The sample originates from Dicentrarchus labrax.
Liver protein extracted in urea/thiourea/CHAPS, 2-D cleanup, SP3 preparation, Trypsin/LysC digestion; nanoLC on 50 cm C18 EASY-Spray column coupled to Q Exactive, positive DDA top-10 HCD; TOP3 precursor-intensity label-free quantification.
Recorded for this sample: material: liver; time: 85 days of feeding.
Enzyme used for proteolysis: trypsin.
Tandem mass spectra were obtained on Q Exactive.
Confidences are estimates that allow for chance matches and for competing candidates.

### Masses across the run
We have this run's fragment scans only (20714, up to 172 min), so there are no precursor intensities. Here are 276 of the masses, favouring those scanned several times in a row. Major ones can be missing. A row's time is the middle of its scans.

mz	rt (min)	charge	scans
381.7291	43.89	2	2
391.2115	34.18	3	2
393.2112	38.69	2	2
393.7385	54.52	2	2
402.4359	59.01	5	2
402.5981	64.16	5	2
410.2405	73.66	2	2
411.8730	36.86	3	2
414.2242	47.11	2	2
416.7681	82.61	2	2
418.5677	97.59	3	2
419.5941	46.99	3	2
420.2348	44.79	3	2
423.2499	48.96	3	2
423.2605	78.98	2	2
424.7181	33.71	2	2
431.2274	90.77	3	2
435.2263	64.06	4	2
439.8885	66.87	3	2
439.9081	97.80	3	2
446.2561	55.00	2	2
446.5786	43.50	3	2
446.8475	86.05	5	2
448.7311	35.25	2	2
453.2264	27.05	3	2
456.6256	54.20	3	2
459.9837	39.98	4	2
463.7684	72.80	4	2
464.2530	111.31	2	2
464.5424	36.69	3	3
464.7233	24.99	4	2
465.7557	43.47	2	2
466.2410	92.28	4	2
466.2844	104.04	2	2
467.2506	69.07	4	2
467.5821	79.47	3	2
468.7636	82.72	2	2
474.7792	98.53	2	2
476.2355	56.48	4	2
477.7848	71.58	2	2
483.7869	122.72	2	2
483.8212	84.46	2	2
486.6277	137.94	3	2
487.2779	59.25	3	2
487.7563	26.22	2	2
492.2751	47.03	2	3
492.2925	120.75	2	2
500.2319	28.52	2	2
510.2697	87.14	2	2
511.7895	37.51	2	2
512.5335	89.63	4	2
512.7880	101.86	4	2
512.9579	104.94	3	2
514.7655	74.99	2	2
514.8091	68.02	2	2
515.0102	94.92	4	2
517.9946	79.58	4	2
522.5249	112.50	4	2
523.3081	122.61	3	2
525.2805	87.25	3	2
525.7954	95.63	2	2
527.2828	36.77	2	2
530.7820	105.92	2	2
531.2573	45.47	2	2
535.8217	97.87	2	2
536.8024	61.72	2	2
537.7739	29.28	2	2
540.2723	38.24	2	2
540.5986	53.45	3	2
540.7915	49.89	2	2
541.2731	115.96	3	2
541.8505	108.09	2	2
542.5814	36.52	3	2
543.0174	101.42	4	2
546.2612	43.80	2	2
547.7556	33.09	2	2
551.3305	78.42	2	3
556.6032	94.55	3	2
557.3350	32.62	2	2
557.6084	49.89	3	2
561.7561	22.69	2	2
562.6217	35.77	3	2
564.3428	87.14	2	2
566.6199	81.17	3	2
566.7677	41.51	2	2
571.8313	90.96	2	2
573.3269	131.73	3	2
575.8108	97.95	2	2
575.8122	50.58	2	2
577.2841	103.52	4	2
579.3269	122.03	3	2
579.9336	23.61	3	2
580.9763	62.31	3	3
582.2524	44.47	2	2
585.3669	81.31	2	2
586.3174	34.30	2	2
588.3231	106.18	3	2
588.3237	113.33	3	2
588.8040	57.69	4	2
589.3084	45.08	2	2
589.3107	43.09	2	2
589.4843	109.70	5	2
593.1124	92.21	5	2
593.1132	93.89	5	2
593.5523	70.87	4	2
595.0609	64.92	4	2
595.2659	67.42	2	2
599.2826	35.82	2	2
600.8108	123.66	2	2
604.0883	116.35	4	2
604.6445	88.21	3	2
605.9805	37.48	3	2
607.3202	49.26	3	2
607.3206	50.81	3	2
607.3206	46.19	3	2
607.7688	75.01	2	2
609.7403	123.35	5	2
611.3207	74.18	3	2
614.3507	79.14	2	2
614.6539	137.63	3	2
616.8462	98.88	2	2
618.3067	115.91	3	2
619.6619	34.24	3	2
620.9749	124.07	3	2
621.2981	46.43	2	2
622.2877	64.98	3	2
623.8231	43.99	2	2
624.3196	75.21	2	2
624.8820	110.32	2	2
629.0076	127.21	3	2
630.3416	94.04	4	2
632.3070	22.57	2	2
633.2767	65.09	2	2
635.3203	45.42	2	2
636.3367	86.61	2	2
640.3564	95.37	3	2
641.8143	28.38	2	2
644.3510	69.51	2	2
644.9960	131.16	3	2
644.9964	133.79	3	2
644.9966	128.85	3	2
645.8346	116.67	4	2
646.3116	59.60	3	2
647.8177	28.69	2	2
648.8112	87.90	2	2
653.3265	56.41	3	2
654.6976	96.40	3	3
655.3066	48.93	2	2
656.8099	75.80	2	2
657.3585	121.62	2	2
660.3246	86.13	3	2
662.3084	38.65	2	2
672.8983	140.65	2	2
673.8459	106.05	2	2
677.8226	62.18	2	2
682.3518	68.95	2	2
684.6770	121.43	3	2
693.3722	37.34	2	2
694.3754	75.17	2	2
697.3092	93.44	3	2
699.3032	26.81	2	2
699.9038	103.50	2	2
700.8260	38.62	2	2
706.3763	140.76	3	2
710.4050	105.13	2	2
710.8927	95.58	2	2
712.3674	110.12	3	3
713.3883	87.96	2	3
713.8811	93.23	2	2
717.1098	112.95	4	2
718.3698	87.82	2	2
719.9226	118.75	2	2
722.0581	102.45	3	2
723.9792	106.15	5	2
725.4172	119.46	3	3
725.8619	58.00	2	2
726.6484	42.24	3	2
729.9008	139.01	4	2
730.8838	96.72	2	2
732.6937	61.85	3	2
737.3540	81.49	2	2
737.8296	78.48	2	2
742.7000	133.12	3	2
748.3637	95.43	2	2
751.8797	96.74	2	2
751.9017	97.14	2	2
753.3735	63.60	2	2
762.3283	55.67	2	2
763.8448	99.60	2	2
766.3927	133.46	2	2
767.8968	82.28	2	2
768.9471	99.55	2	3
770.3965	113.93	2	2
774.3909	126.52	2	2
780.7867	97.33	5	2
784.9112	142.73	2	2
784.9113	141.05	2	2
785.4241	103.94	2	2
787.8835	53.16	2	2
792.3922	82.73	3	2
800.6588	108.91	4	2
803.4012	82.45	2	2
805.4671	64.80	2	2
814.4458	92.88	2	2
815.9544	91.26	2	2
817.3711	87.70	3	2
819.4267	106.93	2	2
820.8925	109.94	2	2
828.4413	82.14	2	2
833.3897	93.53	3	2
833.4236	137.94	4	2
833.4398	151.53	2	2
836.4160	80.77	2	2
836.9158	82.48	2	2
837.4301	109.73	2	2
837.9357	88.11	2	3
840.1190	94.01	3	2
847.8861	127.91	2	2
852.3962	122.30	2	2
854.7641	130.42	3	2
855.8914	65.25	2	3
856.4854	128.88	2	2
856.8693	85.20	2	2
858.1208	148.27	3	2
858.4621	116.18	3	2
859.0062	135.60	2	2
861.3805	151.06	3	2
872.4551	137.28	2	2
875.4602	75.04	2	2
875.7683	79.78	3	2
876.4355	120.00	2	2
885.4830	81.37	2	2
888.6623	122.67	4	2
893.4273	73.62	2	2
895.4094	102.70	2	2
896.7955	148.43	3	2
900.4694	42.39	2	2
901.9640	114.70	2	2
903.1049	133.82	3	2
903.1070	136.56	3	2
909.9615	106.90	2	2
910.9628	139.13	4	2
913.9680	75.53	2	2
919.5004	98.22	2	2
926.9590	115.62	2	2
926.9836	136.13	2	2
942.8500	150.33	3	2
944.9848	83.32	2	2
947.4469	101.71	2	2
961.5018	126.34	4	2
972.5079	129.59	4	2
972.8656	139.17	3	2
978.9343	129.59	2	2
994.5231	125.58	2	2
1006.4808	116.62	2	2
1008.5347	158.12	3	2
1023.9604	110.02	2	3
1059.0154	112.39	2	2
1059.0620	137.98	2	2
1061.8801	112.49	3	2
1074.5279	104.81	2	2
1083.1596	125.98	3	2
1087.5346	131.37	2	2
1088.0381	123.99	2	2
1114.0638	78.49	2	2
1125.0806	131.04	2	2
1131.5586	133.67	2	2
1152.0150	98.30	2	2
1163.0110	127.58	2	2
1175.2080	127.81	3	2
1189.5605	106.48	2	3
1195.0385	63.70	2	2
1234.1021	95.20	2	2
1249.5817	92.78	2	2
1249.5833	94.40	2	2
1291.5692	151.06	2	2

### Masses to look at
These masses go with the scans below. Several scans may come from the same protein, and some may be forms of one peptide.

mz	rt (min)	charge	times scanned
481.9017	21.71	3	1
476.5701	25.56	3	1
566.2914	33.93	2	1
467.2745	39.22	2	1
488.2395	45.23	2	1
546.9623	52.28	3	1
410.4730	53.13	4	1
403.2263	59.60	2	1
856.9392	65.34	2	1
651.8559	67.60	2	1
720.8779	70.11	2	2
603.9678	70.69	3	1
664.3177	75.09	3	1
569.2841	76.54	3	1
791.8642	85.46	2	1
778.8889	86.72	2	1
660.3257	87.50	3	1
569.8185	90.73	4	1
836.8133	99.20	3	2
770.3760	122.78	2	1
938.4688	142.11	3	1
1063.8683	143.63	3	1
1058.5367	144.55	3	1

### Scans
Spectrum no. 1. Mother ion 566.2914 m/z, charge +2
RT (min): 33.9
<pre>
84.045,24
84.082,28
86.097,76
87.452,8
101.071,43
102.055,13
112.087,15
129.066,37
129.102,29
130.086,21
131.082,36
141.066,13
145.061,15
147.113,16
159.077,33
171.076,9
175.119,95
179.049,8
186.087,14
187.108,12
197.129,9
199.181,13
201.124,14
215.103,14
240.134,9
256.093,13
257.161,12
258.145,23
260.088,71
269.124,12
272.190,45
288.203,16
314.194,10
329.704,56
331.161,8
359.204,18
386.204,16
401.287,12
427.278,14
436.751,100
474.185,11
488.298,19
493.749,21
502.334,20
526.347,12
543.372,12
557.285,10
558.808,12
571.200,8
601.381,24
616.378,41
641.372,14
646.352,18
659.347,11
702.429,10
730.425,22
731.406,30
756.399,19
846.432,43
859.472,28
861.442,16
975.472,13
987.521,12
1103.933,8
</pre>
Matched peaks: immonium L/I = 86.097 | immonium R-NH3 = 112.087 | b2 = 145.061 | y1 = 175.119 | b3 = 260.088 | y2-NH3 = 314.194 | y5(2+) = 329.704 | y3-NH3 = 427.278 | y7(2+) = 436.751 | b5 = 474.185 | y4-NH3 = 526.347 | y4 = 543.372 | prec-H2O(2+) = 557.285 | b6-H2O = 571.200 | y5-NH3 = 641.372 | y6-NH3 = 756.399 | y8 = 987.521
Putative IDs:
  SGDVDDVLRR [99%]
Looks chimeric with: GAGTDDNTLIR, 2+, precursor 566.78. Ions: b2 = 129.066 | b3 = 186.087 | y2 = 288.203 | y3 = 401.287 | y4 = 502.334 | y5 = 616.378 | y6 = 731.406 | y7 = 846.432

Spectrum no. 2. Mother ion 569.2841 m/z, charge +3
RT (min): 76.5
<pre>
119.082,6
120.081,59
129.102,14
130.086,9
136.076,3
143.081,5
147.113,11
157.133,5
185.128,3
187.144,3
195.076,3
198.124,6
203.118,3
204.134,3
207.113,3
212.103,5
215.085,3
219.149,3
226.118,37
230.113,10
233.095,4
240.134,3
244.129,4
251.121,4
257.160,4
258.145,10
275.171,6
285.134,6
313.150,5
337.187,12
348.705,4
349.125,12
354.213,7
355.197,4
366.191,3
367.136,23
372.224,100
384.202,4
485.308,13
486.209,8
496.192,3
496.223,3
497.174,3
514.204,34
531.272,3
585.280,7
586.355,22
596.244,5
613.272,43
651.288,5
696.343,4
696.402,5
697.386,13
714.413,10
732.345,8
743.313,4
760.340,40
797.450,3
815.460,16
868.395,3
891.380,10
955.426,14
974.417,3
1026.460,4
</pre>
Matched peaks: immonium F = 120.081 | y1-H2O = 129.102 | y1-NH3 = 130.086 | y1 = 147.113 | int(PQ-CO) = 198.124 | int(TQ-H2O) = 212.103 | int(MT-H2O) = 215.085 | int(PQ) = 226.118 | int(TQ) = 230.113 | int(MT) = 233.095 | y2-H2O = 257.160 | y2-NH3 = 258.145 | y2 = 275.171 | int(HF) = 285.134 | y6-H2O(2+) = 348.705 | b3-H2O = 349.125 | y3-H2O = 354.213 | y3-NH3 = 355.197 | b3 = 367.136 | y3 = 372.224 | int(HFV) = 384.202 | y4 = 485.308 | a4 = 486.209 | b4-H2O = 496.192 | b4-NH3 = 497.174 | b4 = 514.204 | y13(3+) = 531.272 | a5 = 585.280 | y5 = 586.355 | b5-NH3 = 596.244 | b5 = 613.272 | y6-H2O = 696.402 | y6-NH3 = 697.386 | y6 = 714.413 | a6 = 732.345 | b6-NH3 = 743.313 | b6 = 760.340 | y7-H2O = 797.450 | y7 = 815.460 | b7 = 891.380 | b8-H2O = 974.417
Putative IDs:
  NDHFVFMTQTLPQK [99%]

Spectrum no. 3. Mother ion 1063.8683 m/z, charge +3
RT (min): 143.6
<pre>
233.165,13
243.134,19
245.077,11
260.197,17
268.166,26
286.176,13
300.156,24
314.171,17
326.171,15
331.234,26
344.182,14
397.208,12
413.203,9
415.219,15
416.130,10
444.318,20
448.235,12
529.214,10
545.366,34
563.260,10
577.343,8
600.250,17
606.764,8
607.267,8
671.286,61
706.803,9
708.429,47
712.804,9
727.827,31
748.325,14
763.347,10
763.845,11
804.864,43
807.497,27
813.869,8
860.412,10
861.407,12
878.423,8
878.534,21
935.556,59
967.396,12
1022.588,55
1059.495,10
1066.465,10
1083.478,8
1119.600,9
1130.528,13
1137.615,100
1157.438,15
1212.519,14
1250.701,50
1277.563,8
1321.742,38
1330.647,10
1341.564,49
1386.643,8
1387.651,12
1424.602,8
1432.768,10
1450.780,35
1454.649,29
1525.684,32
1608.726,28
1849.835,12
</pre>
Matched peaks: int(EL) = 243.134 | y2 = 260.197 | int(LAT-H2O) = 268.166 | int(LAT) = 286.176 | b3 = 300.156 | int(ELA) = 314.171 | int(TIE-H2O) = 326.171 | y3 = 331.234 | int(TIE) = 344.182 | int(ELAT) = 415.219 | y4 = 444.318 | y5 = 545.366 | b10(2+) = 606.764 | b10(2+) M+1 = 607.267 | b11(2+) = 671.286 | y6 = 708.429 | b12(2+) = 727.827 | b13(2+) = 763.347 | b13(2+) M+1 = 763.845 | b14-H2O(2+) = 804.864 | y7 = 807.497 | b14(2+) = 813.869 | b15-H2O(2+) = 861.407 | y8 = 878.534 | y9 = 935.556 | y10 = 1022.588 | b9 = 1083.478 | y11-H2O = 1119.600 | y11 = 1137.615 | b10 = 1212.519 | y12 = 1250.701 | b11-CH4SO = 1277.563 | y13 = 1321.742 | b11 = 1341.564 | y14-H2O = 1432.768 | y14 = 1450.780 | b12 = 1454.649 | b13 = 1525.684 | b14-H2O = 1608.726
Putative IDs:
  LADLM(+15.99)EEHQEELATIEAIDSGAVYTLALK [99%]

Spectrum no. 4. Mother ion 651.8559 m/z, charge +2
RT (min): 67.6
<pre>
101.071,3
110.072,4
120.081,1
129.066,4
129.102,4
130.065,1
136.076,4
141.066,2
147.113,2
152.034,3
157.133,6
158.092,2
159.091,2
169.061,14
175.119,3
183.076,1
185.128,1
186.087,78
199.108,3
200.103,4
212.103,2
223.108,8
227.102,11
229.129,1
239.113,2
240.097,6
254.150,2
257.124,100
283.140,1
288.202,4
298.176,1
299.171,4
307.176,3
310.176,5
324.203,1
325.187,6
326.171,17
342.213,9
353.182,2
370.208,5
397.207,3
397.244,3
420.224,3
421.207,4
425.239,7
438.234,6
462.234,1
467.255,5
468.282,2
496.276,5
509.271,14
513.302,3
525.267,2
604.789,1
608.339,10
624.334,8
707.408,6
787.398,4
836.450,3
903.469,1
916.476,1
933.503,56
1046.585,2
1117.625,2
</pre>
Matched peaks: immonium Q = 101.071 | y1-H2O = 129.102 | immonium Y = 136.076 | y1 = 147.113 | int(AI-CO) = 157.133 | a2 = 158.092 | b2-NH3 = 169.061 | int(AI) = 185.128 | b2 = 186.087 | int(PE-CO) = 199.108 | int(QA) = 200.103 | int(PE) = 227.102 | a3 = 229.129 | b3-H2O = 239.113 | b3-NH3 = 240.097 | b3 = 257.124 | int(VAQ) = 299.171 | y2 = 310.176 | int(PEV) = 326.171 | a4 = 342.213 | b4-NH3 = 353.182 | b4 = 370.208 | y3-H2O = 420.224 | y3-NH3 = 421.207 | int(PEVV) = 425.239 | y3 = 438.234 | int(VAQY) = 462.234 | int(PEVVA) = 496.276 | y4 = 509.271 | y5 = 608.339 | int(PEVVAQ) = 624.334 | y6 = 707.408 | y7 = 836.450 | y8-NH3 = 916.476 | y8 = 933.503 | y9 = 1046.585 | y10 = 1117.625
Putative IDs:
  GQAIPEVVAQYK [99%]

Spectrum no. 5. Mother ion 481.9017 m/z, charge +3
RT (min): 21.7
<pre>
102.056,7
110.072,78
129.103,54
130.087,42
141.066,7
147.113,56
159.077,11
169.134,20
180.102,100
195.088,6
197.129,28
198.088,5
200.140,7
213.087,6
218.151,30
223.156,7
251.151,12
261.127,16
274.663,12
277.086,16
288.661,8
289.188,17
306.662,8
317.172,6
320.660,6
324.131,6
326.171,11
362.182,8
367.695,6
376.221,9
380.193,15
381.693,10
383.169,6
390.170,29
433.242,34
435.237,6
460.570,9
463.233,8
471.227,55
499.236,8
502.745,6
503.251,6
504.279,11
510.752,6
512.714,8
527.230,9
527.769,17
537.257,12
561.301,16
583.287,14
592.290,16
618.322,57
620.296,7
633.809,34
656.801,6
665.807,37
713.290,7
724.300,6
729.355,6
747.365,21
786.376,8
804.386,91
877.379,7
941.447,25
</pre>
Matched peaks: immonium E = 102.056 | immonium H = 110.072 | y1-H2O = 129.103 | y1-NH3 = 130.087 | int(SA-H2O) = 141.066 | y1 = 147.113 | int(SA) = 159.077 | y4-NH3(2+) = 180.102 | int(HG) = 195.088 | b2-CH4SO = 197.129 | y2-H2O = 200.140 | y2 = 218.151 | int(LH-CO) = 223.156 | int(LH) = 251.151 | b2 = 261.127 | int(M(+15.99)E) = 277.086 | y3 = 289.188 | b5(2+) = 320.660 | int(HGE) = 324.131 | b3-CH4SO = 326.171 | int(ELH-H2O) = 362.182 | y4 = 376.221 | int(ELH) = 380.193 | b3 = 390.170 | y5 = 433.242 | prec-CH4SO(3+) = 460.570 | y11(2+) = 471.227 | b4 = 503.251 | y6 = 504.279 | int(M(+15.99)ELH) = 527.230 | y12(2+) = 527.769 | y7 = 561.301 | y13-H2O(2+) = 583.287 | y13(2+) = 592.290 | y8 = 618.322 | y14-CH4SO(2+) = 633.809 | y14-H2O(2+) = 656.801 | y14(2+) = 665.807 | y9-H2O = 729.355 | y9 = 747.365 | y10-H2O = 786.376 | y10 = 804.386 | y11 = 941.447
Putative IDs:
  LM(+15.99)ELHGEGGAGSAAK [99%]

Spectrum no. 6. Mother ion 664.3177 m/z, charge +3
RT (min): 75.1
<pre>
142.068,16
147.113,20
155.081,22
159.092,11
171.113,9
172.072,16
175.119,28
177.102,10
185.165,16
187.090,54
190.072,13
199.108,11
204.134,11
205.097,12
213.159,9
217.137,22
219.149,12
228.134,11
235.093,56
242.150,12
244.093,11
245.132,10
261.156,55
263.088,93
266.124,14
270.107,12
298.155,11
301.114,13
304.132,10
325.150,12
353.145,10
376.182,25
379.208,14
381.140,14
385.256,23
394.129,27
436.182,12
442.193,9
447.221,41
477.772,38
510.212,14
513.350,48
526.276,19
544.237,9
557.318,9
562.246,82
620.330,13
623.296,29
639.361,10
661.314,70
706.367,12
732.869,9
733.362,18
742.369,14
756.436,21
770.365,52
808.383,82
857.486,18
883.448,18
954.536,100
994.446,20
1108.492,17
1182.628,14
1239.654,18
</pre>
Matched peaks: y1 = 147.113 | y2 = 204.134 | int(ADG) = 244.093 | y3 = 261.156 | int(NGE) = 301.114 | y4 = 376.182 | int(HQL) = 379.208 | y5 = 447.221 | b4 = 510.212 | int(HQLF) = 526.276 | y6-H2O = 544.237 | y6 = 562.246 | b5 = 623.296 | y7 = 661.314 | b6-CH4SO = 706.367 | a6 = 742.369 | b6 = 770.365 | y8 = 808.383 | b7 = 883.448 | y10 = 994.446 | y11 = 1108.492
Putative IDs:
  M(+15.99)PHQLFINGEFVDADGGK [99%]

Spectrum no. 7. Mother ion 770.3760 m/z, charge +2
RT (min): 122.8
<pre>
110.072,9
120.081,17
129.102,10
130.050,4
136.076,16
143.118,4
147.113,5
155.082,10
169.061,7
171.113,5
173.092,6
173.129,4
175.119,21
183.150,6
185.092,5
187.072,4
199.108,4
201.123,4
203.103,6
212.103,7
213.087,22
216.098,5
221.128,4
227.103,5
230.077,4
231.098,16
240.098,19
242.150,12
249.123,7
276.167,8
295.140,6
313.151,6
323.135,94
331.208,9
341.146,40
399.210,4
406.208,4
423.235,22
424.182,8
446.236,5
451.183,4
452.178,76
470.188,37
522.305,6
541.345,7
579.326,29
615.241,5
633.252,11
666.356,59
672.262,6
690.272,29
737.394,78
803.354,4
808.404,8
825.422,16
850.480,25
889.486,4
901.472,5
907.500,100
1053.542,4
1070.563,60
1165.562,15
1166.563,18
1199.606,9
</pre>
Matched peaks: immonium F = 120.081 | immonium Y = 136.076 | int(GL-CO) = 143.118 | int(AT-H2O) = 155.082 | b2 = 169.061 | int(GL) = 171.113 | int(AT) = 173.092 | y1 = 175.119 | int(TE-CO) = 203.103 | a3 = 212.103 | int(TE-H2O) = 213.087 | int(ASG) = 216.098 | int(FT-CO) = 221.128 | int(TE) = 231.098 | b3 = 240.098 | int(GLA) = 242.150 | int(FT) = 249.123 | y2 = 276.167 | a4 = 313.151 | b4-H2O = 323.135 | b4 = 341.146 | y3-NH3 = 406.208 | y3 = 423.235 | int(TEYG) = 451.183 | b5-H2O = 452.178 | b5 = 470.188 | y4 = 522.305 | y5 = 579.326 | b6-H2O = 615.241 | b6 = 633.252 | y6 = 666.356 | b7-H2O = 672.262 | b7 = 690.272 | y7 = 737.394 | b8 = 803.354 | y8 = 850.480 | y9-H2O = 889.486 | y9 = 907.500 | y10-NH3 = 1053.542 | y10 = 1070.563 | y11 = 1199.606
Putative IDs:
  AN(-17.03)ATEYGLASGVFTR [70%]

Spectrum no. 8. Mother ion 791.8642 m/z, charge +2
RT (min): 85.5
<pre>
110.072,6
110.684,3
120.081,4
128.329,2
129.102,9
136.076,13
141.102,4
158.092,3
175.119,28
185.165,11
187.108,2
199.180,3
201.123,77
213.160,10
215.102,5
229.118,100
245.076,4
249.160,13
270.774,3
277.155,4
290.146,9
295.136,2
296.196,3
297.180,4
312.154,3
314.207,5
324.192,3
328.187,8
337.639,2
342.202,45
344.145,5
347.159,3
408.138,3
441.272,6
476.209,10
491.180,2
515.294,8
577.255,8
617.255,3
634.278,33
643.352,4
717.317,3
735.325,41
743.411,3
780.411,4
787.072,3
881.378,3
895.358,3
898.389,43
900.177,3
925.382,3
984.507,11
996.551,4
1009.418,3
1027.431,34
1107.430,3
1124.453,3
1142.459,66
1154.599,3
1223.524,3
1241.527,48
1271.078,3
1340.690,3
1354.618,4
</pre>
Matched peaks: immonium Y = 136.076 | y1-NH3 = 158.092 | y1 = 175.119 | int(IV-CO) = 185.165 | int(VD-CO) = 187.108 | a2 = 201.123 | int(IV) = 213.160 | int(VD) = 215.102 | b2 = 229.118 | int(DE) = 245.076 | y2 = 290.146 | a3 = 314.207 | b3-H2O = 324.192 | int(IVD) = 328.187 | b3 = 342.202 | int(VDE) = 344.145 | int(DEY) = 408.138 | b4 = 441.272 | y4 = 476.209 | y5 = 577.255 | y6-NH3 = 617.255 | y6 = 634.278 | y7-H2O = 717.317 | y7 = 735.325 | y8 = 898.389 | y9-H2O = 1009.418 | y9 = 1027.431 | y10-H2O = 1124.453 | y10 = 1142.459 | y11-H2O = 1223.524 | y11 = 1241.527 | y12 = 1354.618
Putative IDs:
  DLIVDEYTGTGEDR [99%]
Looks chimeric with: LYESLEAETGQAVGFHQPGSVR, 3+, precursor 792.40. Ions: b2 = 277.155 | y5 = 515.294 | y6 = 643.352 | y7 = 780.411 | y9 = 984.507 | y11 = 1154.599

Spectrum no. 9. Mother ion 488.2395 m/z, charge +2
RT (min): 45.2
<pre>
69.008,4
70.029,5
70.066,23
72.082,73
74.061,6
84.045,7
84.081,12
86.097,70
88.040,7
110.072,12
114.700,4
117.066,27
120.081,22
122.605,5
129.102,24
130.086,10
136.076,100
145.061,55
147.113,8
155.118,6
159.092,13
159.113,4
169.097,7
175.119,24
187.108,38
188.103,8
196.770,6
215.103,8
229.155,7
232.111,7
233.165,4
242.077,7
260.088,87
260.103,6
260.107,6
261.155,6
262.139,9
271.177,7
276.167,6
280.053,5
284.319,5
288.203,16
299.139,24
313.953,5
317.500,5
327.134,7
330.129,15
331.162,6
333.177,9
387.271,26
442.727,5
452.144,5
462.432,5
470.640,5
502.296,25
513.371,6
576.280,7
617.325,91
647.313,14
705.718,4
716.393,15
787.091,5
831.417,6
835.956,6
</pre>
Against scan 1, this peptide measures about 156.10 Da lighter. Recurring here: scan 1's b2, b3 and y1. Shifted by that mass: scan 1's y4 to 387.271 (y3 here), y8 to 831.417 (y7 here).
Matched peaks: immonium V = 72.082 | immonium L/I = 86.097 | immonium D = 88.040 | a2 = 117.066 | b2 = 145.061 | y1 = 175.119 | int(DV-CO) = 187.108 | int(DV) = 215.103 | b3-H2O = 242.077 | b3 = 260.088 | y2-NH3 = 271.177 | y2 = 288.203 | int(DVD) = 330.129 | y3 = 387.271 | y4 = 502.296 | y5 = 617.325 | y6 = 716.393 | y7 = 831.417
Putative IDs:
  SGDVDDVLR [99%]

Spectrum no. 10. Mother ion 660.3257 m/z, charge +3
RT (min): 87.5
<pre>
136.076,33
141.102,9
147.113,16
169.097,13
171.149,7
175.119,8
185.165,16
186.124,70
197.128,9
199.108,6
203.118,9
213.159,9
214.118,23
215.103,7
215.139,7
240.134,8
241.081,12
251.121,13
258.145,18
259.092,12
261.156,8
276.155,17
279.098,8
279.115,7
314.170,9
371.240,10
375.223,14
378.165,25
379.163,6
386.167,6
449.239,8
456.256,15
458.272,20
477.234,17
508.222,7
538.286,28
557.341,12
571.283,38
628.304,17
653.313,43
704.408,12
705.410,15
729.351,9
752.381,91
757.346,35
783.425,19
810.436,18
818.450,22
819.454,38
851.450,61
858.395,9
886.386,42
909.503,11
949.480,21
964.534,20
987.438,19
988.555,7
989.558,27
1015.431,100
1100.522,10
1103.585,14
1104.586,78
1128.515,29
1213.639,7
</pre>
Matched peaks: immonium Y = 136.076 | y1 = 147.113 | int(LV-CO) = 185.165 | int(LV) = 213.159 | int(VD) = 215.103 | int(EE-H2O) = 241.081 | y2-H2O = 258.145 | int(EE) = 259.092 | y2 = 276.155 | int(DY) = 279.098 | int(VVD) = 314.170 | y3 = 375.223 | int(VDY) = 378.165 | b4 = 456.256 | int(VVDY) = 477.234 | b9(2+) = 508.222 | y4 = 538.286 | b5 = 571.283 | b6 = 628.304 | y5 = 653.313 | a7 = 729.351 | y6 = 752.381 | b7 = 757.346 | y7 = 851.450 | a8 = 858.395 | b8 = 886.386 | y8 = 964.534 | a9 = 987.438 | b9 = 1015.431 | a10 = 1100.522 | b10 = 1128.515
Putative IDs:
  LRGEDGEEELVVDYVEK [99%]

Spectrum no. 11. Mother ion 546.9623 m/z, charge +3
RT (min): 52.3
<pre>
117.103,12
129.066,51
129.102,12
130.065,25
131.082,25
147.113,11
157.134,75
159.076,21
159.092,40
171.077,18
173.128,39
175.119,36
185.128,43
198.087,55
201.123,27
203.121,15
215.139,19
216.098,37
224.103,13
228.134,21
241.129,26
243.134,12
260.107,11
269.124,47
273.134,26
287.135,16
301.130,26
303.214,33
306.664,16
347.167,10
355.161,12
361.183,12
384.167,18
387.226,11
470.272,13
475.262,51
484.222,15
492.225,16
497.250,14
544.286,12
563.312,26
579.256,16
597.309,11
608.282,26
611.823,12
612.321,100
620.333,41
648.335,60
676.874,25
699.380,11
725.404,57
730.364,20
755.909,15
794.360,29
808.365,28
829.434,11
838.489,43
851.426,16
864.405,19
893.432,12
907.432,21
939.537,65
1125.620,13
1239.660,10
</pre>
Matched peaks: b2 = 129.066 | y1-H2O = 129.102 | int(AS-CO) = 131.082 | y1 = 147.113 | int(AI-CO) = 157.134 | int(AS) = 159.076 | immonium W = 159.092 | int(AI) = 185.128 | b3-H2O = 198.087 | int(TL) = 215.139 | b3 = 216.098 | int(IN) = 228.134 | b4-H2O = 269.124 | int(NW-CO) = 273.134 | b4 = 287.135 | int(NW) = 301.130 | y2 = 303.214 | y5(2+) = 306.664 | y8(2+) = 470.272 | y4 = 475.262 | y9(2+) = 563.312 | y10-NH3(2+) = 611.823 | y5 = 612.321 | y10(2+) = 620.333 | y11(2+) = 676.874 | y6 = 725.404 | y13(2+) = 755.909 | y7 = 838.489 | y8 = 939.537 | y9 = 1125.620 | y10 = 1239.660
Putative IDs:
  GASAINWTLIHGDRK [99%]

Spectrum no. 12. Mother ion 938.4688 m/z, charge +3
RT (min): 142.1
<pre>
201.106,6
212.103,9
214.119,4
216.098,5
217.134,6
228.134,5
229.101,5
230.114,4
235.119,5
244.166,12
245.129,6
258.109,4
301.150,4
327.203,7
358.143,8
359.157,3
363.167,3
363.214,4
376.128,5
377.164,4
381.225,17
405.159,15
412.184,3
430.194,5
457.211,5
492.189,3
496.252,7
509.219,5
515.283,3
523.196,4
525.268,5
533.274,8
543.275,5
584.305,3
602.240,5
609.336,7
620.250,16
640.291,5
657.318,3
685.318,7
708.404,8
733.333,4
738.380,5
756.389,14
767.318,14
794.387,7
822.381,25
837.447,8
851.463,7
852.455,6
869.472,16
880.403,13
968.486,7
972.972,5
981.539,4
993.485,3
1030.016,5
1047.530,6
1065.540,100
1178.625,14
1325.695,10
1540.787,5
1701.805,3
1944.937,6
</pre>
Matched peaks: int(PM-CO) = 201.106 | b3-H2O = 212.103 | int(NV) = 214.119 | int(SQ) = 216.098 | int(PF-CO) = 217.134 | int(LN) = 228.134 | int(PM) = 229.101 | b3 = 230.114 | int(HP) = 235.119 | y2 = 244.166 | int(PF) = 245.129 | int(GAE) = 258.109 | b4 = 301.150 | int(LNV) = 327.203 | int(PME) = 358.143 | int(TGAE) = 359.157 | int(SQF) = 363.167 | y3-H2O = 363.214 | int(C(+57.02)SQ) = 376.128 | y3 = 381.225 | int(PFC(+57.02)) = 405.159 | b5-H2O = 412.184 | b5 = 430.194 | int(PMEV) = 457.211 | int(PFC(+57.02)S) = 492.189 | y4 = 496.252 | a6 = 515.283 | int(FC(+57.02)SQ) = 523.196 | b6-H2O = 525.268 | y9(2+) = 533.274 | b6 = 543.275 | y5 = 609.336 | int(PFC(+57.02)SQ) = 620.250 | b7-NH3 = 640.291 | b7 = 657.318 | y6 = 708.404 | b8-H2O = 738.380 | b8 = 756.389 | int(PFC(+57.02)SQF) = 767.318 | y7 = 837.447 | b9-H2O = 851.463 | b9-NH3 = 852.455 | b9 = 869.472 | y8 = 968.486 | y16(2+) = 972.972 | y9-H2O = 1047.530 | y9 = 1065.540 | y10 = 1178.625 | y11 = 1325.695 | y13 = 1540.787 | y16 = 1944.937
Putative IDs:
  ATGAELNVLPFC(+57.02)SQFIPMEVIDHPK [99%]

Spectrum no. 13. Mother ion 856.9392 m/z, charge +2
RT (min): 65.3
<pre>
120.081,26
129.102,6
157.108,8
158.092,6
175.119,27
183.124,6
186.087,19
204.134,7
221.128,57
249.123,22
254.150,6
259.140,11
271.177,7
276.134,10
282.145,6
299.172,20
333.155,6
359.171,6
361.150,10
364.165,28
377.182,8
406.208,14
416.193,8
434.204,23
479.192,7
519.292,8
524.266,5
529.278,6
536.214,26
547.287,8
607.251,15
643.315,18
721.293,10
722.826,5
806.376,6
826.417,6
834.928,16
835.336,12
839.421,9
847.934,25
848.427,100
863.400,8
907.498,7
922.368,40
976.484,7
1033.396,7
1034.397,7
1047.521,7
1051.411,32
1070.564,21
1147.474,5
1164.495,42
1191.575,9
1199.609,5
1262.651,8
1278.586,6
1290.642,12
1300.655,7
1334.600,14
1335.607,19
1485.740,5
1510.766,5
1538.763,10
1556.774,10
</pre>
Matched peaks: immonium F = 120.081 | y1-H2O = 157.108 | y1-NH3 = 158.092 | y1 = 175.119 | y2-NH3 = 259.140 | y3-NH3 = 406.208 | b10(2+) = 524.266 | b6 = 643.315 | b7 = 806.376 | prec-H2O(2+) = 847.934 | prec-NH3(2+) = 848.427 | b8 = 863.400 | y9 = 907.498 | b9 = 976.484 | b10 = 1047.521 | y10 = 1070.564 | b12 = 1191.575 | y11 = 1199.609 | a13 = 1262.651 | b13 = 1290.642 | y12 = 1300.655 | y14 = 1485.740 | a15 = 1510.766 | b15 = 1538.763 | y15 = 1556.774
Putative IDs:
  RANATEYGLASGVFTR [99%]
Looks chimeric with: TFQGILESNNAGDC(+57.02)GK, 2+, precursor 855.89. Ions: y2 = 204.134 | b2 = 249.123 | y3 = 364.165 | b3 = 377.182 | b4 = 434.204 | y4 = 479.192 | y5 = 536.214 | b5 = 547.287 | y6 = 607.251 | y7 = 721.293 | y8 = 835.336 | y9 = 922.368 | y10 = 1051.411 | y11 = 1164.495 | y13 = 1334.600

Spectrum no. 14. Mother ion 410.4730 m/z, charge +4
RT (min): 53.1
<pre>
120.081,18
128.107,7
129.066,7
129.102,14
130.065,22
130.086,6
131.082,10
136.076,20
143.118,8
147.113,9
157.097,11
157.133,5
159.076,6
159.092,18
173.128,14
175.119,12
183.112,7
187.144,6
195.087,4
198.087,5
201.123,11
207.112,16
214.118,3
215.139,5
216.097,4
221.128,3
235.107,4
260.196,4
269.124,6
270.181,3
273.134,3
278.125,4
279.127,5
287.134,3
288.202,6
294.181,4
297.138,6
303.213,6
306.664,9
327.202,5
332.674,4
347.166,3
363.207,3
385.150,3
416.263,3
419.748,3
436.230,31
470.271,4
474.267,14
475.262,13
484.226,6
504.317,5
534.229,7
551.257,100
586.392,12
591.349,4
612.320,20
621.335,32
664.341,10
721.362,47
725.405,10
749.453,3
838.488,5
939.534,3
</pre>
The same neutral mass as scan 11, at another charge. The peaks in common include scan 11's y2, y4, y5, y5(2+), y6, y7, y8 and y8(2+).
Matched peaks: b2 = 129.066 | y1-H2O = 129.102 | y1-NH3 = 130.086 | y1 = 147.113 | y4(3+) = 159.092 | b3-H2O = 198.087 | b3 = 216.097 | b4-H2O = 269.124 | b4 = 287.134 | y2 = 303.213 | y5(2+) = 306.664 | y6(2+) = 363.207 | y7(2+) = 419.748 | y8(2+) = 470.271 | y4 = 475.262 | y5 = 612.320 | y6 = 725.405 | y7 = 838.488 | y8 = 939.534
Putative IDs:
  GASAINWTLIHGDRK [99%]

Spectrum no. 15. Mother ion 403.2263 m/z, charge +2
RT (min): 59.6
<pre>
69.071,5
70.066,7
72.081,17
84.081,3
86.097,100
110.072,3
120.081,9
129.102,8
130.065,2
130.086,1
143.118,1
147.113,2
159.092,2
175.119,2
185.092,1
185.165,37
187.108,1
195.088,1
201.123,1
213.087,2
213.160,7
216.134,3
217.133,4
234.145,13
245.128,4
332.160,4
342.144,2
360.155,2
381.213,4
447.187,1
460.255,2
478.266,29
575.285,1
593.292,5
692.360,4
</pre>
Matched peaks: immonium P = 70.066 | immonium V = 72.081 | immonium K-NH3 = 84.081 | immonium L/I = 86.097 | immonium F = 120.081 | y1-H2O = 129.102 | y1-NH3 = 130.086 | y1 = 147.113 | int(DP-CO) = 185.092 | a2 = 185.165 | int(DP) = 213.087 | b2 = 213.160 | y2-H2O = 216.134 | int(PF-CO) = 217.133 | y2 = 234.145 | int(PF) = 245.128 | int(PFS) = 332.160 | int(DPF) = 360.155 | y3 = 381.213 | int(DPFS) = 447.187 | y4-H2O = 460.255 | y4 = 478.266 | y5-H2O = 575.285 | y5 = 593.292 | y6 = 692.360
Putative IDs:
  IVDPFSK [99%]

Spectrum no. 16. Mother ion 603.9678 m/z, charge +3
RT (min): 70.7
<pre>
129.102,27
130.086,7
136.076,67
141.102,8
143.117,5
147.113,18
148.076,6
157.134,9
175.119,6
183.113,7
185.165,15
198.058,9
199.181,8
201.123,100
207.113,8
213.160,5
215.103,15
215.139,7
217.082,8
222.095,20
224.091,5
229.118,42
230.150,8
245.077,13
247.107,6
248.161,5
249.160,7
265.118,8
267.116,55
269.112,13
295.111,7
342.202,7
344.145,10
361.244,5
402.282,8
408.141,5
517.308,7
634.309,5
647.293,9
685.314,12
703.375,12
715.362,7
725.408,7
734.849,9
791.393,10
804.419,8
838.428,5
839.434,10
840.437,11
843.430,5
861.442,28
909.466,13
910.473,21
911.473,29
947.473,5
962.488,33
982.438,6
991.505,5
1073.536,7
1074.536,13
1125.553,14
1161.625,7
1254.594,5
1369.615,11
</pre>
Compared with scan 8, the neutral mass is about 227.17 Da heavier. The peaks in common include scan 8's b2 and b3. Shifted by that mass: that scan's y1 to 402.282 (y3 here), y2 to 517.308 (y4 here), y4 to 703.375 (y6 here), y5 to 804.419 (y7 here), y6 to 861.442 (y8 here).
Matched peaks: y1-H2O = 129.102 | y1-NH3 = 130.086 | immonium Y = 136.076 | y1 = 147.113 | int(IV-CO) = 185.165 | a2 = 201.123 | int(IV) = 213.160 | int(VD) = 215.103 | int(DE-CO) = 217.082 | b2 = 229.118 | int(DE) = 245.077 | int(YT-H2O) = 247.107 | int(YT) = 265.118 | b3 = 342.202 | int(VDE) = 344.145 | y3 = 402.282 | int(DEY) = 408.141 | y4 = 517.308 | y12(2+) = 685.314 | y6 = 703.375 | y13(2+) = 734.849 | y14(2+) = 791.393 | y7 = 804.419 | y8-H2O = 843.430 | y8 = 861.442 | y9 = 962.488 | y10 = 1125.553 | y11 = 1254.594 | y12 = 1369.615
Putative IDs:
  DLIVDEYTGTGEDRVK [99%]

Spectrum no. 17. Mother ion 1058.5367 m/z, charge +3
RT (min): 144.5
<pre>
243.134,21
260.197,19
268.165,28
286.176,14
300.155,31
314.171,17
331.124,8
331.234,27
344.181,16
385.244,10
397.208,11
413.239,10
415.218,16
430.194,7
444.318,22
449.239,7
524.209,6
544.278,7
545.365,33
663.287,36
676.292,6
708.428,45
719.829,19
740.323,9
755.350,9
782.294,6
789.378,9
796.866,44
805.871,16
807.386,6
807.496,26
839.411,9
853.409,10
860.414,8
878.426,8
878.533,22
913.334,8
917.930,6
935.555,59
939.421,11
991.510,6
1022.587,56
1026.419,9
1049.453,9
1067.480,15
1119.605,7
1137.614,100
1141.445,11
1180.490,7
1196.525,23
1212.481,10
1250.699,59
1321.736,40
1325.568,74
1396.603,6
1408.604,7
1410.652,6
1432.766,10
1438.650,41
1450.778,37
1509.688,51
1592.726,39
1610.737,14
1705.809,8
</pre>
Compared with scan 3, this peptide measures about 15.99 Da lighter. Recurring here: scan 3's y7, y8, y9, y10, y11, y12, y13 and y14. Shifted by that mass, divided by the ion's charge: scan 3's b9 to 1067.480, b10 to 1196.525, b11 to 1325.568, b11(2+) to 663.287, b12 to 1438.650.
Matched peaks: int(EL) = 243.134 | y2 = 260.197 | int(LAT-H2O) = 268.165 | int(LAT) = 286.176 | b3 = 300.155 | int(ELA) = 314.171 | int(DSGA) = 331.124 | y3 = 331.234 | int(TIE) = 344.181 | a4 = 385.244 | b4 = 413.239 | int(ELAT) = 415.218 | y4 = 444.318 | int(YTLA) = 449.239 | int(EEHQ) = 524.209 | b5 = 544.278 | y5 = 545.365 | b11(2+) = 663.287 | y6 = 708.428 | b12(2+) = 719.829 | b13(2+) = 755.350 | b14-H2O(2+) = 796.866 | b14(2+) = 805.871 | y7 = 807.496 | b15-H2O(2+) = 853.409 | y8 = 878.533 | b16-H2O(2+) = 917.930 | y9 = 935.555 | b8 = 939.421 | y10 = 1022.587 | b9 = 1067.480 | y11-H2O = 1119.605 | y11 = 1137.614 | b10 = 1196.525 | y12 = 1250.699 | y13 = 1321.736 | b11 = 1325.568 | a12 = 1410.652 | y14-H2O = 1432.766 | b12 = 1438.650 | y14 = 1450.778 | b13 = 1509.688 | b14-H2O = 1592.726 | b14 = 1610.737 | b15-H2O = 1705.809
Putative IDs:
  LADLMEEHQEELATIEAIDSGAVYTLALK [99%]

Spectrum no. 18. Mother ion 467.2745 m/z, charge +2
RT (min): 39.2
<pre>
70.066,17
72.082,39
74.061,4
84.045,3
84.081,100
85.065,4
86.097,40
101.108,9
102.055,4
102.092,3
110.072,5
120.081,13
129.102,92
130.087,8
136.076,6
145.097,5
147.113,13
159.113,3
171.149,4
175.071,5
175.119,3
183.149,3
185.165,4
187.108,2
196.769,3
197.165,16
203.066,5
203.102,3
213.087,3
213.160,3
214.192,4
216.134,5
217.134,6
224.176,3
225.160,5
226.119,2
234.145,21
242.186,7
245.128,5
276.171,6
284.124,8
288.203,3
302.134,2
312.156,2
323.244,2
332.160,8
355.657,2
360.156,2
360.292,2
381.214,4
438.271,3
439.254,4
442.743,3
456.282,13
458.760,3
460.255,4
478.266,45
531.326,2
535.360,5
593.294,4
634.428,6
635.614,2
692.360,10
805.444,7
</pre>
Compared with scan 15, the neutral mass is about 128.10 Da heavier. The peaks in common include that scan's y1, y2, y3, y4, y5 and y6.
Matched peaks: immonium P = 70.066 | immonium V = 72.082 | immonium K-NH3 = 84.081 | immonium L/I = 86.097 | a1 = 101.108 | immonium F = 120.081 | y1-H2O = 129.102 | y1-NH3 = 130.087 | y1 = 147.113 | int(IV-CO) = 185.165 | int(DP) = 213.087 | int(IV) = 213.160 | a2 = 214.192 | y2-H2O = 216.134 | int(PF-CO) = 217.134 | b2-H2O = 224.176 | b2-NH3 = 225.160 | y2 = 234.145 | b2 = 242.186 | int(PF) = 245.128 | int(VDP) = 312.156 | b3-H2O = 323.244 | int(PFS) = 332.160 | int(DPF) = 360.156 | y3 = 381.214 | b4-H2O = 438.271 | b4-NH3 = 439.254 | b4 = 456.282 | prec-NH3(2+) = 458.760 | y4-H2O = 460.255 | y4 = 478.266 | y5 = 593.294 | y6 = 692.360 | y7 = 805.444
Putative IDs:
  KIVDPFSK [99%]

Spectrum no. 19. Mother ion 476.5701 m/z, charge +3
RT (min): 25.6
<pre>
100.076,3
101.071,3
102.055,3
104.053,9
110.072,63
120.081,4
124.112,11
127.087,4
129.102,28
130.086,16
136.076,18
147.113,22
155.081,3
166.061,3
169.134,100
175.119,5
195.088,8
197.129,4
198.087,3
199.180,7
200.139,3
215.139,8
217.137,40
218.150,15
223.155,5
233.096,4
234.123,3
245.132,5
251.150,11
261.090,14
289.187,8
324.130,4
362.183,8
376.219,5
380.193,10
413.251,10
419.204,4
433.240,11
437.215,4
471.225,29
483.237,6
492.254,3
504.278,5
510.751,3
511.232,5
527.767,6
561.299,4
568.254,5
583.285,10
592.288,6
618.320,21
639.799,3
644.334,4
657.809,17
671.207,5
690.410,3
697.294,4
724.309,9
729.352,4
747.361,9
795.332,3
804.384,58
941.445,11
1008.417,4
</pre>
Relative to scan 5, the neutral mass is about 15.99 Da lighter. Recurring here: scan 5's y7, y8, y9, y10, y11, y11(2+), y12(2+) and y13(2+). Shifted by that mass, divided by the ion's charge: scan 5's b2 to 245.132, y14(2+) to 657.809.
Matched peaks: immonium E = 102.055 | immonium M = 104.053 | immonium H = 110.072 | y1-H2O = 129.102 | y1-NH3 = 130.086 | y1 = 147.113 | int(HG) = 195.088 | y2-H2O = 200.139 | a2 = 217.137 | y2 = 218.150 | int(LH-CO) = 223.155 | int(ME-CO) = 233.096 | b2 = 245.132 | int(LH) = 251.150 | int(ME) = 261.090 | y3 = 289.187 | int(HGE) = 324.130 | int(ELH-H2O) = 362.183 | y4 = 376.219 | int(ELH) = 380.193 | y5 = 433.240 | int(ELHG) = 437.215 | y11(2+) = 471.225 | y6 = 504.278 | int(MELH) = 511.232 | y12(2+) = 527.767 | y7 = 561.299 | y13-H2O(2+) = 583.285 | y13(2+) = 592.288 | y8 = 618.320 | y14(2+) = 657.809 | y9-H2O = 729.352 | y9 = 747.361 | y10 = 804.384 | y11 = 941.445
Putative IDs:
  LMELHGEGGAGSAAK [99%]

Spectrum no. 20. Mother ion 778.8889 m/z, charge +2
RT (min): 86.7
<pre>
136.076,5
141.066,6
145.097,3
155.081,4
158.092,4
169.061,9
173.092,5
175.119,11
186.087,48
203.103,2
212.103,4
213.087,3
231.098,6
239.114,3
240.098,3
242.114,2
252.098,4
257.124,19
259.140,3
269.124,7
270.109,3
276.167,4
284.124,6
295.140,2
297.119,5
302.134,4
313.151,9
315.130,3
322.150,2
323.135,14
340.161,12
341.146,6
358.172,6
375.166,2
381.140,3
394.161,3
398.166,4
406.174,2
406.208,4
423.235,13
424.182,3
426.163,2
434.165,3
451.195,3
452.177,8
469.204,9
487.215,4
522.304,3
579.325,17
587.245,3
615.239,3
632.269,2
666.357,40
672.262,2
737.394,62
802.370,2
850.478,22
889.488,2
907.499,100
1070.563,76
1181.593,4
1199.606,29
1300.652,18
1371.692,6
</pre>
Compared with scan 13, the neutral mass is about 156.10 Da lighter. Recurring here: scan 13's y1, y9, y10, y11 and y12. Moved by the same mass: scan 13's b6 to 487.215 (b5 here).
Matched peaks: immonium Y = 136.076 | int(AT-CO) = 145.097 | int(AT-H2O) = 155.081 | a2 = 158.092 | b2-NH3 = 169.061 | int(AT) = 173.092 | y1 = 175.119 | b2 = 186.087 | int(TE-CO) = 203.103 | int(TE-H2O) = 213.087 | int(TE) = 231.098 | b3-H2O = 239.114 | b3-NH3 = 240.098 | b3 = 257.124 | y2-NH3 = 259.140 | y2 = 276.167 | int(ATE-H2O) = 284.124 | int(ATE) = 302.134 | b4-H2O = 340.161 | b4-NH3 = 341.146 | b4 = 358.172 | int(TEY) = 394.161 | y3-NH3 = 406.208 | y3 = 423.235 | b5-H2O = 469.204 | b5 = 487.215 | y4 = 522.304 | y5 = 579.325 | b6-H2O = 632.269 | y6 = 666.357 | y7 = 737.394 | b8-H2O = 802.370 | y8 = 850.478 | y9-H2O = 889.488 | y9 = 907.499 | y10 = 1070.563 | y11-H2O = 1181.593 | y11 = 1199.606 | y12 = 1300.652 | y13 = 1371.692
Putative IDs:
  ANATEYGLASGVFTR [99%]

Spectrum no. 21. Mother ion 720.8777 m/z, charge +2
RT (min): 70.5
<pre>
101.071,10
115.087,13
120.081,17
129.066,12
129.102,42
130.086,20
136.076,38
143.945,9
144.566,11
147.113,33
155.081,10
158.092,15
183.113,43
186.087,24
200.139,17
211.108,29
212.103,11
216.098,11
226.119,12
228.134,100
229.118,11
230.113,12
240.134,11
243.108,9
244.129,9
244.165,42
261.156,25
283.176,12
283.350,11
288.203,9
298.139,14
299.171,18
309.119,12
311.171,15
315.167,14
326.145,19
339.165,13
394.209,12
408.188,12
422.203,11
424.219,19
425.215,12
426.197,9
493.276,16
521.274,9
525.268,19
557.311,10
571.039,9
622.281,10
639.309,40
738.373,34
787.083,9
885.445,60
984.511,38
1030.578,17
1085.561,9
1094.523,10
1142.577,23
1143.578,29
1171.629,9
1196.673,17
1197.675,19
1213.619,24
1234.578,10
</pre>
Matched peaks: int(AG-CO) = 101.071 | immonium F = 120.081 | int(AG) = 129.066 | y1-H2O = 129.102 | y1-NH3 = 130.086 | immonium Y = 136.076 | y1 = 147.113 | int(NA-CO) = 158.092 | int(NA) = 186.087 | a2 = 200.139 | b2-NH3 = 211.108 | int(AGT-H2O) = 212.103 | int(NT) = 216.098 | b2 = 228.134 | int(AGT) = 230.113 | int(NAG) = 243.108 | y2-NH3 = 244.129 | y2 = 261.156 | b3 = 299.171 | int(VNT) = 315.167 | b4-NH3 = 339.165 | y3 = 424.219 | y4 = 525.268 | y5-NH3 = 622.281 | y5 = 639.309 | y6 = 738.373 | y7 = 885.445 | y8 = 984.511 | y9 = 1085.561 | y10 = 1142.577 | y10 M+1 = 1143.578 | y11 = 1213.619
Putative IDs:
  LNAGTVFVNTYNK [99%]

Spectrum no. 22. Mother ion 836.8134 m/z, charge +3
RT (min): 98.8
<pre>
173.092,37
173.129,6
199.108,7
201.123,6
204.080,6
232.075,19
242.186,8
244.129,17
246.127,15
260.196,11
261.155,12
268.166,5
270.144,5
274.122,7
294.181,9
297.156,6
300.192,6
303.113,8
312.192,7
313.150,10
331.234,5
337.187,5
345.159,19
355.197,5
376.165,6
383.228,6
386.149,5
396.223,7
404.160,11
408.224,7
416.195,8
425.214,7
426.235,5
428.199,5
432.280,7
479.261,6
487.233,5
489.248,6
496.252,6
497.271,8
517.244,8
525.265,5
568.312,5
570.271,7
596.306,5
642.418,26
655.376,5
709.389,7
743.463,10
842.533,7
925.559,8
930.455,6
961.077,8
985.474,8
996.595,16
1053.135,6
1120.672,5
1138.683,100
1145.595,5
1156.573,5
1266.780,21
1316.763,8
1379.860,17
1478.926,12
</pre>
Matched peaks: b2 = 173.092 | int(TV-CO) = 173.129 | int(TP) = 199.108 | int(TV) = 201.123 | int(AC(+57.02)-CO) = 204.080 | int(AC(+57.02)) = 232.075 | y2-H2O = 242.186 | b3 = 244.129 | int(C(+57.02)L-CO) = 246.127 | y2 = 260.196 | int(C(+57.02)L) = 274.122 | int(TPL-H2O) = 294.181 | int(PAQ) = 297.156 | int(TVV) = 300.192 | int(AAC(+57.02)) = 303.113 | int(TPL) = 312.192 | y3 = 331.234 | int(AC(+57.02)L) = 345.159 | a4 = 376.165 | int(PLTA) = 383.228 | b4-H2O = 386.149 | int(PAQV) = 396.223 | b4 = 404.160 | int(AAC(+57.02)L) = 416.195 | int(QVTP) = 426.235 | y4 = 432.280 | a5 = 489.248 | int(PAQVT) = 497.271 | b5 = 517.244 | b6-H2O = 570.271 | y6 = 642.418 | y7 = 743.463 | y8 = 842.533 | y18(2+) = 925.559 | y19(2+) = 961.077 | y20(2+) = 996.595 | y21(2+) = 1053.135 | y11-H2O = 1120.672 | y11 = 1138.683 | y12 = 1266.780 | y13 = 1379.860 | y14 = 1478.926
Putative IDs:
  TAAC(+57.02)LAAGNTVVLKPAQVTPLTALK [99%]

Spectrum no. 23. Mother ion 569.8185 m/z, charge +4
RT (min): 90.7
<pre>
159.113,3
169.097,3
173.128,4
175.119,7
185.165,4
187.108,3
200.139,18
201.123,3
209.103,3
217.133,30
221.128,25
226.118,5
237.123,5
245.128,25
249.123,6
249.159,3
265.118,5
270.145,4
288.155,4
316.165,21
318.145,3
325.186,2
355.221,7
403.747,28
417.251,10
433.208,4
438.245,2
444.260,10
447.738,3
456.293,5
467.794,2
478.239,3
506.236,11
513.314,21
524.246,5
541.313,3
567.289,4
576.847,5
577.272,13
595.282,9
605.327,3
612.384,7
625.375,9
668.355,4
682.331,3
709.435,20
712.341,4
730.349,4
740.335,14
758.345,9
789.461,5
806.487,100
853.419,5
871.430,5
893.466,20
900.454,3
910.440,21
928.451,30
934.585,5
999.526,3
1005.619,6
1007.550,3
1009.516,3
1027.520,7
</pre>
Matched peaks: int(PA) = 169.097 | y1 = 175.119 | int(AK) = 200.139 | int(HA) = 209.103 | int(PF-CO) = 217.133 | int(GPA) = 226.118 | int(PF) = 245.128 | int(PFA) = 316.165 | int(VGPA) = 325.186 | y7(2+) = 355.221 | y8(2+) = 403.747 | y12(3+) = 417.251 | int(PFAK) = 444.260 | y4 = 456.293 | y9(2+) = 467.794 | b5-H2O = 506.236 | y5 = 513.314 | b5 = 524.246 | int(PFAKP) = 541.313 | a6 = 567.289 | y11(2+) = 576.847 | b6-H2O = 577.272 | b6 = 595.282 | y6 = 612.384 | y12(2+) = 625.375 | y7 = 709.435 | a7 = 730.349 | b7-H2O = 740.335 | b7 = 758.345 | y8-NH3 = 789.461 | y8 = 806.487 | b8-H2O = 853.419 | b8 = 871.430 | a9 = 900.454 | b9-H2O = 910.440 | b9 = 928.451 | y9 = 934.585 | a10 = 999.526 | y10 = 1005.619 | b10-H2O = 1009.516 | b10 = 1027.520
Putative IDs:
  ETGVHAYLGVPFAKPPVGPALR [99%]

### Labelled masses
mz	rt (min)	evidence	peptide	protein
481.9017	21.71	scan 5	LM(+15.99)ELHGEGGAGSAAK	RPS3A
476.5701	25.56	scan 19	LMELHGEGGAGSAAK	RPS3A
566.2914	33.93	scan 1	SGDVDDVLRR	aldh1l1
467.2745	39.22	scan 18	KIVDPFSK	RPS3A
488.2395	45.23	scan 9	SGDVDDVLR	aldh1l1
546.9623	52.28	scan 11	GASAINWTLIHGDRK	aldh1l1
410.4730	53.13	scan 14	GASAINWTLIHGDRK	aldh1l1
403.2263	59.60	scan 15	IVDPFSK	RPS3A
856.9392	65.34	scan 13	RANATEYGLASGVFTR	aldh1l1
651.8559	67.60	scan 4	GQAIPEVVAQYK	aldh1l1
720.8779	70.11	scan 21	LNAGTVFVNTYNK	aldh1l1
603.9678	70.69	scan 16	DLIVDEYTGTGEDRVK	ces2b
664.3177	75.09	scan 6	M(+15.99)PHQLFINGEFVDADGGK	aldh1l1
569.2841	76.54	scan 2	NDHFVFMTQTLPQK	ces2b
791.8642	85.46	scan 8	DLIVDEYTGTGEDR	ces2b
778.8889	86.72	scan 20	ANATEYGLASGVFTR	aldh1l1
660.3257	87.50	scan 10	LRGEDGEEELVVDYVEK	aldh1l1
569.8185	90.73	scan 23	ETGVHAYLGVPFAKPPVGPALR	ces2b
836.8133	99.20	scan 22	TAAC(+57.02)LAAGNTVVLKPAQVTPLTALK	aldh1l1
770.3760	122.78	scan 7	AN(-17.03)ATEYGLASGVFTR (uncertain)	aldh1l1, if the peptide is right
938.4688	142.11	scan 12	ATGAELNVLPFC(+57.02)SQFIPMEVIDHPK	aldh1l1
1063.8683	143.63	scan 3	LADLM(+15.99)EEHQEELATIEAIDSGAVYTLALK	aldh1l1
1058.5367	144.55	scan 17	LADLMEEHQEELATIEAIDSGAVYTLALK	aldh1l1

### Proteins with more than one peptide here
- Scans 1, 3, 4, 6, 9, 10, 11, 12, 13, 14, 17, 20, 21 and 22: 12 peptides of 10-formyltetrahydrofolate dehydrogenase (aldh1l1, A0A8P4KKV0). These scans cover residues 63-99, 115-129, 394-410, 419-436, 491-519, 583-607, 816-840 and 852-864 of its 901 residues. Scan 7 may belong here too.
- Scans 2, 8, 16 and 23: 4 peptides of Carboxylesterase 2b (ces2b, A0A8P4GEB0). These scans cover residues 47-68, 383-398 and 1064-1077 of its 1088 residues.
- Scans 5, 15, 18 and 19: 3 peptides of Small ribosomal subunit protein eS1 (RPS3A, A0A8C4I3I6). These scans cover residues 20-27 and 228-242 of its 266 residues.